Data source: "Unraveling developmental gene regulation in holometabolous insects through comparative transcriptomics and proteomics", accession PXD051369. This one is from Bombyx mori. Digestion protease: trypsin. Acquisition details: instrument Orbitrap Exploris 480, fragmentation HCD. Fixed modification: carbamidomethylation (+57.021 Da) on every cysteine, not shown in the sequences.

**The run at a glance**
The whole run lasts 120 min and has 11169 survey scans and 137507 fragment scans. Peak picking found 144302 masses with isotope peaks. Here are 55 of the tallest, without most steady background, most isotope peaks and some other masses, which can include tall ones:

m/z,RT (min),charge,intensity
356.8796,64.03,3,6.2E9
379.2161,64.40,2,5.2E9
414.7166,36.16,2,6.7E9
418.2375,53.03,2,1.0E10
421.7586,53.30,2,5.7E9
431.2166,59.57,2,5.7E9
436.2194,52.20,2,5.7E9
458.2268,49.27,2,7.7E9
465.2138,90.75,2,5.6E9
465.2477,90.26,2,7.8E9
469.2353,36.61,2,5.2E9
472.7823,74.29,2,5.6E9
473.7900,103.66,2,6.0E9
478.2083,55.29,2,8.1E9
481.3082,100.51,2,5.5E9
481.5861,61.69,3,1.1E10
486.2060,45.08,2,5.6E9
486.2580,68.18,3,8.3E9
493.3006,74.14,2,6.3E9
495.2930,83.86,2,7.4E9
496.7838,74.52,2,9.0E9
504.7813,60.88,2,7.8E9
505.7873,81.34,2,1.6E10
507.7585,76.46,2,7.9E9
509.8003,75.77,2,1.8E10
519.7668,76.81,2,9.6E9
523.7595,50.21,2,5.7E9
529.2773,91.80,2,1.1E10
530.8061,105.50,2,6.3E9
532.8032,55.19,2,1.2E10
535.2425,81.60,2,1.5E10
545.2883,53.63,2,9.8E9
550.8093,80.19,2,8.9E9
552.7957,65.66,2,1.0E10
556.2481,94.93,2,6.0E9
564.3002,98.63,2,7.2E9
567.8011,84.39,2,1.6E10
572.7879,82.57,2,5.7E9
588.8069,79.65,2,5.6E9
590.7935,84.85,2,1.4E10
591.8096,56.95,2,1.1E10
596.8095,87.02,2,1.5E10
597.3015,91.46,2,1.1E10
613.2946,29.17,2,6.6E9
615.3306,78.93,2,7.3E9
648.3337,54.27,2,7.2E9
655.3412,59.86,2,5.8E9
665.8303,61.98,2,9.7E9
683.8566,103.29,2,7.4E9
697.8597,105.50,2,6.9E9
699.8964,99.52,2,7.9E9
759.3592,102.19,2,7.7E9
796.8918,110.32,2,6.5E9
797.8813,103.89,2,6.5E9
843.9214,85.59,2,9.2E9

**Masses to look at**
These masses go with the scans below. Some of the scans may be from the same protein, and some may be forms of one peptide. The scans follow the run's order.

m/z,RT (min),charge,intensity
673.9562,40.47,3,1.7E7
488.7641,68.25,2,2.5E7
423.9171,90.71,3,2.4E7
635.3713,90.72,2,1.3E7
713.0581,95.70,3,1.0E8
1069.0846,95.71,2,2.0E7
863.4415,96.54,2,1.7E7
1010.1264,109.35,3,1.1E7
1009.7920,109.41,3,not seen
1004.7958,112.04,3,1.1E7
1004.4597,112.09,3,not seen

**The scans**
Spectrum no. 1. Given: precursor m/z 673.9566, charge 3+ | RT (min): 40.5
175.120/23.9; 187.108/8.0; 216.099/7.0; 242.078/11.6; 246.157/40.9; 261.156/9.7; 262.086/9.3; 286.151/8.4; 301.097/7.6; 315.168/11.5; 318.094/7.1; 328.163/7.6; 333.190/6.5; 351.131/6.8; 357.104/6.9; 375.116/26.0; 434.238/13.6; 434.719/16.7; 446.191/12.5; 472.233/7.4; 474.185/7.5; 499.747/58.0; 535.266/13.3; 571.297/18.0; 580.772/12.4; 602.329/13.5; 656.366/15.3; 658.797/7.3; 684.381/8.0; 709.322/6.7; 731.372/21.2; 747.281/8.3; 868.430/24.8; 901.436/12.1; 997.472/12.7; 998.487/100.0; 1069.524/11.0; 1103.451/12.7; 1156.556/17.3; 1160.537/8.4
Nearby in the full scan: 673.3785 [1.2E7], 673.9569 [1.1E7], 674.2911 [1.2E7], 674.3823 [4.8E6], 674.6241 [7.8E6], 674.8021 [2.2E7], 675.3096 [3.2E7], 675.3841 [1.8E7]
Fragment matches:
175.12 → y1 +R
333.19 → y3 +AS
434.24 → y4 +T
571.30 → y5 +H
286.15 → y5(2+)
684.38 → y6 +I
901.44 → y8 +GC
998.49 → y9 +P
499.75 → y9(2+)
1069.52 → y10 +A
535.27 → y10(2+)
1156.56 → y11 +S
658.80 → y12(2+) +C
709.32 → y13(2+) +T
375.12 → b4
474.19 → b5 +V
242.08 → b3-H2O
357.10 → b4-H2O
446.19 → a5
262.09 → TC internal
318.09 → SDD internal
Possible sequences:
* GSDDVETCSAPGCIHTASR	0.99
From: Neprilysin-2 (692506, A0A8R2C805)
Likely interfering peptide: GMYEHELQDAR [z=2] - y2 246.16, y5 602.33, y6 731.37, b6 747.28, y7 868.43, y8 997.47, b9 1103.45, y9 1160.54

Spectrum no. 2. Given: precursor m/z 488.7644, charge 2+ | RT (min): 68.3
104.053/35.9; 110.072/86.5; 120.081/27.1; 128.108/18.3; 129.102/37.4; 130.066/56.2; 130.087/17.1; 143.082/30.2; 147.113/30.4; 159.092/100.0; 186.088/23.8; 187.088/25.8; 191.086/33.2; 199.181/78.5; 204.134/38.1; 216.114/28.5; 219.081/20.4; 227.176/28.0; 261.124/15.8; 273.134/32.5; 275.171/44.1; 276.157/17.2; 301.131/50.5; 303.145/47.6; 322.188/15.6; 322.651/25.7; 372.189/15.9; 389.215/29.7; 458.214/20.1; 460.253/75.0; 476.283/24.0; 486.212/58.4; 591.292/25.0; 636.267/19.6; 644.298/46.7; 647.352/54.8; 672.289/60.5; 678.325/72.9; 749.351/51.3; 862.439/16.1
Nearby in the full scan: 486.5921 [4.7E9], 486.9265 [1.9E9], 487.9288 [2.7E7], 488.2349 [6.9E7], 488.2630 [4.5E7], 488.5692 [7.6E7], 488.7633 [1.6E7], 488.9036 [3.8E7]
Fragment matches:
147.11 → y1 +K
276.16 → y2 +E
636.27 → y5 +NMD
749.35 → y6 +L
862.44 → y7 +L
227.18 → b2 +LL
129.10 → y1-H2O
130.09 → y1-NH3
199.18 → a2
104.05 → imm M
Possible sequences:
* LLLNMDEK with an M+1 precursor	0.90
From: Neprilysin-2 (692506, A0A8R2C805)

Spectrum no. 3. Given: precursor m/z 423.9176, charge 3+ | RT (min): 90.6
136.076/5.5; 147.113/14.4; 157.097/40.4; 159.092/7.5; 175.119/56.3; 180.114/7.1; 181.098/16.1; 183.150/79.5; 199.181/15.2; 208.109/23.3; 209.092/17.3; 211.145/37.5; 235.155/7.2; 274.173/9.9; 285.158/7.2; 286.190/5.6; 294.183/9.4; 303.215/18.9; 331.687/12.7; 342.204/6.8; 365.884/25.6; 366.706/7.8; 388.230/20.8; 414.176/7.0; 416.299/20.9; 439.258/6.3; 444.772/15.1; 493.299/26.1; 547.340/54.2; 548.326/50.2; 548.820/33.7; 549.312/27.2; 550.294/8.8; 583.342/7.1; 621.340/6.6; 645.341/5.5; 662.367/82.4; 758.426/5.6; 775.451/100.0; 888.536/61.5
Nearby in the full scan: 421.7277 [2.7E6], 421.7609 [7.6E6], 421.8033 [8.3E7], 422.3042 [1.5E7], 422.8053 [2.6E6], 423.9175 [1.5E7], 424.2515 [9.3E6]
Fragment matches:
175.12 → y1 +R
303.22 → y2 +K
416.30 → y3 +L
547.34 → y4 +M
274.17 → y4(2+)
662.37 → y5 +D
331.69 → y5(2+)
775.45 → y6 +L
388.23 → y6(2+)
888.54 → y7 +L
444.77 → y7(2+)
493.30 → y8(2+) +P
157.10 → b2 +GV
285.16 → b3 +Q
286.19 → y2-NH3
645.34 → y5-NH3
758.43 → y6-NH3
548.33 → y9-H2O(2+)
548.82 → y9-NH3(2+)
183.15 → PL-CO internal
211.15 → PL internal
342.20 → LLD internal
439.26 → PLLD internal
Possible sequences:
* GVQPLLDMLKR	0.99
From: Neprilysin-2 (692506, A0A8R2C805)

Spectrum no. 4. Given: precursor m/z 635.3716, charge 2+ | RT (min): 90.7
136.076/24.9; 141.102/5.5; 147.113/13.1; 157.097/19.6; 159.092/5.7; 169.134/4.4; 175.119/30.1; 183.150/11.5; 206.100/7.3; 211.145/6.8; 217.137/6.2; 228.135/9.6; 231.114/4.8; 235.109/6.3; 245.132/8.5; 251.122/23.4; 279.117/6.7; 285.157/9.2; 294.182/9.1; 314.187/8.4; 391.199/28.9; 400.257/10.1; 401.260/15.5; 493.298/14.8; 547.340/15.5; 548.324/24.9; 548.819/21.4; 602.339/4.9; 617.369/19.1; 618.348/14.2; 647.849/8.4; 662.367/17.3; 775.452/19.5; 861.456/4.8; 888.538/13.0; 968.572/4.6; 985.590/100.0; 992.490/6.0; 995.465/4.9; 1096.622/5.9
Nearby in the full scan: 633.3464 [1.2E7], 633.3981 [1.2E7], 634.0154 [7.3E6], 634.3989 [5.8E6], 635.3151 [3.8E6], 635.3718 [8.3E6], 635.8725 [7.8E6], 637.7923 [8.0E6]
Same neutral mass as scan 3, in a different charge state and at about the same time. Recurring here: scan 3's b2, b3, y1, y4, y5, y6, y7 and y8(2+).
Fragment matches:
175.12 → y1 +R
547.34 → y4 +MLK
662.37 → y5 +D
775.45 → y6 +L
888.54 → y7 +L
985.59 → y8 +P
493.30 → y8(2+)
157.10 → b2 +GV
285.16 → b3 +Q
968.57 → y8-NH3
1096.62 → y9-NH3
548.82 → y9-NH3(2+)
183.15 → PL-CO internal
211.15 → PL internal
217.14 → ML-CO internal
228.14 → VQ internal
245.13 → ML internal
Possible sequences:
* GVQPLLDMLKR	0.99
From: Neprilysin-2 (692506, A0A8R2C805)

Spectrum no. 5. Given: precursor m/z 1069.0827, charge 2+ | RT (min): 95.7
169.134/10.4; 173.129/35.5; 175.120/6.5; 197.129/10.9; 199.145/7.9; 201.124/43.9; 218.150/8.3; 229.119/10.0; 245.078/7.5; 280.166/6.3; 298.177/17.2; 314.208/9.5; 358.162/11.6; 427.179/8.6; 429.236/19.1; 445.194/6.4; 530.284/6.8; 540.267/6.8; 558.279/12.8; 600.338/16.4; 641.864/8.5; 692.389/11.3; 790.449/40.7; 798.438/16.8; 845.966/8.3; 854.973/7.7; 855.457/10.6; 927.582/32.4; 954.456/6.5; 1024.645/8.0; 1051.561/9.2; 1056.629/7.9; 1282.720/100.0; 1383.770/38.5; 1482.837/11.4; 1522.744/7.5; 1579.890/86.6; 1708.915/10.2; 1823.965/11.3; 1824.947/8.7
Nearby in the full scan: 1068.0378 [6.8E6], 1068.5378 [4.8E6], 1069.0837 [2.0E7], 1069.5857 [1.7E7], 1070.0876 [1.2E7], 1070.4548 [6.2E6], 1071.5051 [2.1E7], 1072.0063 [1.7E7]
Fragment matches:
218.15 → y2 +AK
927.58 → y8
1056.63 → y9 +E
1282.72 → y11 +PE
641.86 → y11(2+)
1383.77 → y12 +T
692.39 → y12(2+)
1482.84 → y13 +V
1579.89 → y14 +P
790.45 → y14(2+)
854.97 → y15(2+) +E
1823.97 → y16 +D
201.12 → b2 +SL
314.21 → b3 +L
429.24 → b4 +D
558.28 → b5 +E
855.46 → b8 +PVT
845.97 → y15-H2O(2+)
540.27 → b5-H2O
173.13 → a2
530.28 → a5
169.13 → PV-CO internal
197.13 → PV internal
229.12 → LD internal
245.08 → DE internal
280.17 → PVT-H2O internal
298.18 → PVT internal
358.16 → LDE internal
Possible sequences:
* SLLDEPVTPEEPRPFVLAK	0.99
From: Neprilysin-2 (692506, A0A8R2C805)

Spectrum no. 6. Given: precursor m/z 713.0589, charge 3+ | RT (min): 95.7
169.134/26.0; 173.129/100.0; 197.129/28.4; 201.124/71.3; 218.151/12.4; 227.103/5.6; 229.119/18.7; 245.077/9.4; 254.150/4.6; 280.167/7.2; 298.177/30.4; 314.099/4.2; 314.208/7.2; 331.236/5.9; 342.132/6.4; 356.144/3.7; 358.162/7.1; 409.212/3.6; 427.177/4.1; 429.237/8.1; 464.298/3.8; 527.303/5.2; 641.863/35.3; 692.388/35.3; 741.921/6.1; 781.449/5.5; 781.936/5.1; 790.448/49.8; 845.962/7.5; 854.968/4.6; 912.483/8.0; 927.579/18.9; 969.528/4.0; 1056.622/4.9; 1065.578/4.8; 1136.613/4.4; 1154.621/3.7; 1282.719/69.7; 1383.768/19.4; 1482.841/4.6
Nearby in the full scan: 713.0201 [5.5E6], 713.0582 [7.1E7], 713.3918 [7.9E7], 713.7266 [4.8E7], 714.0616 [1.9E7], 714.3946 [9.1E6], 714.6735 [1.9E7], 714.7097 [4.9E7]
The same neutral mass as scan 5, in a different charge state and at about the same time. Shared peaks include scan 5's y9, y11, y11(2+), y12, y12(2+), y13, y14(2+) and y15(2+).
Fragment matches:
218.15 → y2 +AK
331.24 → y3 +L
927.58 → y8
464.30 → y8(2+)
1056.62 → y9 +E
1282.72 → y11 +PE
641.86 → y11(2+)
1383.77 → y12 +T
692.39 → y12(2+)
1482.84 → y13 +V
741.92 → y13(2+)
790.45 → y14(2+) +P
854.97 → y15(2+) +E
912.48 → y16(2+) +D
201.12 → b2 +SL
314.21 → b3 +L
429.24 → b4 +D
781.45 → y14-H2O(2+)
781.94 → y14-NH3(2+)
845.96 → y15-H2O(2+)
173.13 → a2
169.13 → PV-CO internal
197.13 → PV internal
227.10 → EP internal
229.12 → LD internal
245.08 → DE internal
280.17 → PVT-H2O internal
298.18 → PVT internal
342.13 → DEP internal
356.14 → PEE internal
358.16 → LDE internal
Possible sequences:
* SLLDEPVTPEEPRPFVLAK	0.99
From: Neprilysin-2 (692506, A0A8R2C805)

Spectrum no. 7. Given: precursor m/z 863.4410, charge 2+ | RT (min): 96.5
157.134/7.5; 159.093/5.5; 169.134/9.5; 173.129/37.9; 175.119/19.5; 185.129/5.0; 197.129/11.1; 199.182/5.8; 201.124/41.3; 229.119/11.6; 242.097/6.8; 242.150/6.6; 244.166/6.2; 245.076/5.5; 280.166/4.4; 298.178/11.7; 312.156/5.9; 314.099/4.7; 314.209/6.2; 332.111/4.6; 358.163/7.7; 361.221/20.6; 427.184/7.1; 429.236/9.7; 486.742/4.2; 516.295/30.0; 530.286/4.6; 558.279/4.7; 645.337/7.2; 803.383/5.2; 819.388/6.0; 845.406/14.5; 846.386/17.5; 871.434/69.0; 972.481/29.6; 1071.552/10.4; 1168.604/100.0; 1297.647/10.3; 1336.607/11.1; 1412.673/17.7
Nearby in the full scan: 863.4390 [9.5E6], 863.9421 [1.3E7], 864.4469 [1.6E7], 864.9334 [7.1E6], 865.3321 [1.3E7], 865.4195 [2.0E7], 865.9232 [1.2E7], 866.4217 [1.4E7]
Relative to scan 5, the neutral mass is about 411.28 Da lighter. Shared peaks include scan 5's b2, b3, b4 and b5. Moved by the same mass, divided by the ion's charge: that scan's y8 to 516.30 (y4 here), y9 to 645.34 (y5 here), y11 to 871.43 (y7 here), y12 to 972.48 (y8 here), y12(2+) to 486.74 (y8(2+) here).
Fragment matches:
516.30 → y4
645.34 → y5 +E
871.43 → y7 +PE
972.48 → y8 +T
486.74 → y8(2+)
1071.55 → y9 +V
1168.60 → y10 +P
1297.65 → y11 +E
1412.67 → y12 +D
201.12 → b2 +SL
314.21 → b3 +L
429.24 → b4 +D
558.28 → b5 +E
173.13 → a2
530.29 → a5
169.13 → PV-CO internal
197.13 → PV internal
229.12 → LD internal
245.08 → DE internal
280.17 → PVT-H2O internal
298.18 → PVT internal
358.16 → LDE internal
Possible sequences:
* SLLDEPVTPEEPRPF	0.99
From: Neprilysin-2 (692506, A0A8R2C805)

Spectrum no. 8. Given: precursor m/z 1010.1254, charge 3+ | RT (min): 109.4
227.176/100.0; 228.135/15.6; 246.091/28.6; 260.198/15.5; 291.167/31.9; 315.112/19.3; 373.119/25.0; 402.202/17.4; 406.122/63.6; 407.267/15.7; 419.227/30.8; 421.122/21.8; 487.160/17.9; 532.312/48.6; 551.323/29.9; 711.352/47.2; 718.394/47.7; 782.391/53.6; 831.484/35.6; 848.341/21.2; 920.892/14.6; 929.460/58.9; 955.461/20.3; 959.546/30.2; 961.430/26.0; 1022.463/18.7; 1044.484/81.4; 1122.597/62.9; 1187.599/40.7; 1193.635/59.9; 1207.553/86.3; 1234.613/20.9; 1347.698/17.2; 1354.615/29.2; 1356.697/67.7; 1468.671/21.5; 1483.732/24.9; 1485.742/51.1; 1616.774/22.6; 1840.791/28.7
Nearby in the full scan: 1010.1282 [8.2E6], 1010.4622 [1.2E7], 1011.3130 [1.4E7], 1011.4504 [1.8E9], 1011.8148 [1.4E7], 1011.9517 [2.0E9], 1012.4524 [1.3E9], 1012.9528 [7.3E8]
Fragment matches:
260.20 → y2 +LK
407.27 → y3 +F
551.32 → y5 +GS
711.35 → y6 +C
782.39 → y7 +A
929.46 → y8 +F
1044.48 → y9 +D
1207.55 → y10 +Y
1354.62 → y11 +F
1468.67 → y12 +N
1840.79 → y15 +PCD
920.89 → y15(2+)
227.18 → b2 +LL
1187.60 → b10
228.14 → LN internal
373.12 → DPC internal
487.16 → PCDN internal
Possible sequences:
* LLLNM[Oxidation]DEKVDPCDNFYDFACGSFLK with an M+1 precursor	0.99
From: Neprilysin-2 (692506, A0A8R2C805)

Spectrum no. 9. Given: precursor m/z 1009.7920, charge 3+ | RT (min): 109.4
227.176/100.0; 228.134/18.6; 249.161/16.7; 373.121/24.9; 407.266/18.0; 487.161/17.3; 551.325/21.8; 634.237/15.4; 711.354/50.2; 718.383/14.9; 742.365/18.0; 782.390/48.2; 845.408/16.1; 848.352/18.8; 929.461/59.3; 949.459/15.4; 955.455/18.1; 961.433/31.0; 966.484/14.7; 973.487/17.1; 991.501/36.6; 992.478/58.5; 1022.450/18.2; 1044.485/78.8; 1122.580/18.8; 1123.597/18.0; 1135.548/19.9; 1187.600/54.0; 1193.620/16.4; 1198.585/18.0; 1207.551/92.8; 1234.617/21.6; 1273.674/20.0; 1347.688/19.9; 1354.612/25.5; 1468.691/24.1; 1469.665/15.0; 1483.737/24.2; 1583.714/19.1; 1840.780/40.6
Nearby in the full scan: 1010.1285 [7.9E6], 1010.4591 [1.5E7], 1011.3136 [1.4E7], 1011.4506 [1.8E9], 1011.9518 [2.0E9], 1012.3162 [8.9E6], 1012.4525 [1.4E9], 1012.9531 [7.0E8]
Fragment matches:
407.27 → y3 +FLK
551.33 → y5 +GS
711.35 → y6 +C
782.39 → y7 +A
929.46 → y8 +F
1044.49 → y9 +D
1207.55 → y10 +Y
1354.61 → y11 +F
1583.71 → y13 +DN
1840.78 → y15 +PC
227.18 → b2 +LL
845.41 → b7
1187.60 → b10 +KVD
1123.60 → b10-CH4SO
228.13 → LN internal
373.12 → DPC internal
487.16 → PCDN internal
Possible sequences:
* LLLNM[Oxidation]DEKVDPCDNFYDFACGSFLK	0.99
From: Neprilysin-2 (692506, A0A8R2C805)

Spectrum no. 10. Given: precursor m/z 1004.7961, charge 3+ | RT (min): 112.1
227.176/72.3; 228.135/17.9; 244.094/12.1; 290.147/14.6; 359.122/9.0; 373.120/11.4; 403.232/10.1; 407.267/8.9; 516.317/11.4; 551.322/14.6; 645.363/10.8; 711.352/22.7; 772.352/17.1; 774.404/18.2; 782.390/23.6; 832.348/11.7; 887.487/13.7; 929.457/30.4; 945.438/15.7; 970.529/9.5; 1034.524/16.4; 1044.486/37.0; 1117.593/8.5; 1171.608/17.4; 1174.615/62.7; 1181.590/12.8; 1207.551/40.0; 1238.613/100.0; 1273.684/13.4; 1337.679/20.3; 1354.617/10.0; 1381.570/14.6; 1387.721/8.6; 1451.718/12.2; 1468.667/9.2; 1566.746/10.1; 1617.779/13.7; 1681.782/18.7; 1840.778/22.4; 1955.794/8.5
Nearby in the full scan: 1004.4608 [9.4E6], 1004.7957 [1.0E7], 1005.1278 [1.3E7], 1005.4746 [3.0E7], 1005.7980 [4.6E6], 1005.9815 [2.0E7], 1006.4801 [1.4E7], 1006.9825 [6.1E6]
Fragment matches:
407.27 → y3 +FLK
551.32 → y5 +GS
711.35 → y6 +C
782.39 → y7 +A
929.46 → y8 +F
1044.49 → y9 +D
1207.55 → y10 +Y
1354.62 → y11 +F
1468.67 → y12 +N
1840.78 → y15 +PCD
1955.79 → y16 +D
227.18 → b2 +LL
1171.61 → b10
228.14 → LN internal
373.12 → DPC internal
Possible sequences:
* LLLNMDEKVDPCDNFYDFACGSFLK with an M+1 precursor	0.99
From: Neprilysin-2 (692506, A0A8R2C805)

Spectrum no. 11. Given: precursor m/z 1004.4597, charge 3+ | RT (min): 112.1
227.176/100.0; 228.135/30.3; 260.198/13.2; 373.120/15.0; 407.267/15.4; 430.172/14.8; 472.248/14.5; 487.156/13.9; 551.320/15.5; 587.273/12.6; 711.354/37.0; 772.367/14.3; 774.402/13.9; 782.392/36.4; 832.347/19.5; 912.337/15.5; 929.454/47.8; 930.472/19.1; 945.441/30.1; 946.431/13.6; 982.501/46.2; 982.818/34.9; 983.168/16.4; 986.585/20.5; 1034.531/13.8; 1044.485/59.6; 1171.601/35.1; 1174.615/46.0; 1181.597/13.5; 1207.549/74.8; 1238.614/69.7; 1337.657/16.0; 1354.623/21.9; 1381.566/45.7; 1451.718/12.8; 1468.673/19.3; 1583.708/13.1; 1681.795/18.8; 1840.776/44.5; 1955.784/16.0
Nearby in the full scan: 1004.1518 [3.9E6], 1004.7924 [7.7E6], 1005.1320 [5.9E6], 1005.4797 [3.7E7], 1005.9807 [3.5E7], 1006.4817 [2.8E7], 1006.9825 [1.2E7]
Compared with scan 9, the neutral mass is about 16.00 Da lighter. The peaks in common include that scan's y6, y7, y8, y9, y10, y11, y13 and y15. Shifted by that mass: scan 9's b10 to 1171.60.
Fragment matches:
260.20 → y2 +LK
407.27 → y3 +F
551.32 → y5 +GS
711.35 → y6 +C
782.39 → y7 +A
929.45 → y8 +F
1044.49 → y9 +D
1207.55 → y10 +Y
1354.62 → y11 +F
1468.67 → y12 +N
1583.71 → y13 +D
1840.78 → y15 +PC
1955.78 → y16 +D
227.18 → b2 +LL
1171.60 → b10
772.37 → b13(2+) +PCD
228.14 → LN internal
373.12 → DPC internal
Possible sequences:
* LLLNMDEKVDPCDNFYDFACGSFLK	0.99
From: Neprilysin-2 (692506, A0A8R2C805)

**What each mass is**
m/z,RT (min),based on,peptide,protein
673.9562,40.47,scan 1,GSDDVETCSAPGCIHTASR,Neprilysin-2 (A0A8R2C805)
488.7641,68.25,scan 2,LLLNMDEK with an M+1 precursor,Neprilysin-2 (A0A8R2C805)
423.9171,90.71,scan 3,GVQPLLDMLKR,Neprilysin-2 (A0A8R2C805)
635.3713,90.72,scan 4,GVQPLLDMLKR,Neprilysin-2 (A0A8R2C805)
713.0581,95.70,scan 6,SLLDEPVTPEEPRPFVLAK,Neprilysin-2 (A0A8R2C805)
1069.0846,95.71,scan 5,SLLDEPVTPEEPRPFVLAK,Neprilysin-2 (A0A8R2C805)
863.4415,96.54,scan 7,SLLDEPVTPEEPRPF,Neprilysin-2 (A0A8R2C805)
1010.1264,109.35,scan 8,LLLNM[Oxidation]DEKVDPCDNFYDFACGSFLK with an M+1 precursor,Neprilysin-2 (A0A8R2C805)
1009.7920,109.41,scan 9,LLLNM[Oxidation]DEKVDPCDNFYDFACGSFLK,Neprilysin-2 (A0A8R2C805)
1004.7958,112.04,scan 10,LLLNMDEKVDPCDNFYDFACGSFLK with an M+1 precursor,Neprilysin-2 (A0A8R2C805)
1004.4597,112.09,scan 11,LLLNMDEKVDPCDNFYDFACGSFLK,Neprilysin-2 (A0A8R2C805)

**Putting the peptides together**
- Scans 1, 2, 3, 4, 5, 6, 7, 8, 9, 10 and 11: 6 peptides of Neprilysin-2 (692506, A0A8R2C805). These scans cover residues 106-149, 176-194 and 210-220 of its 792 residues.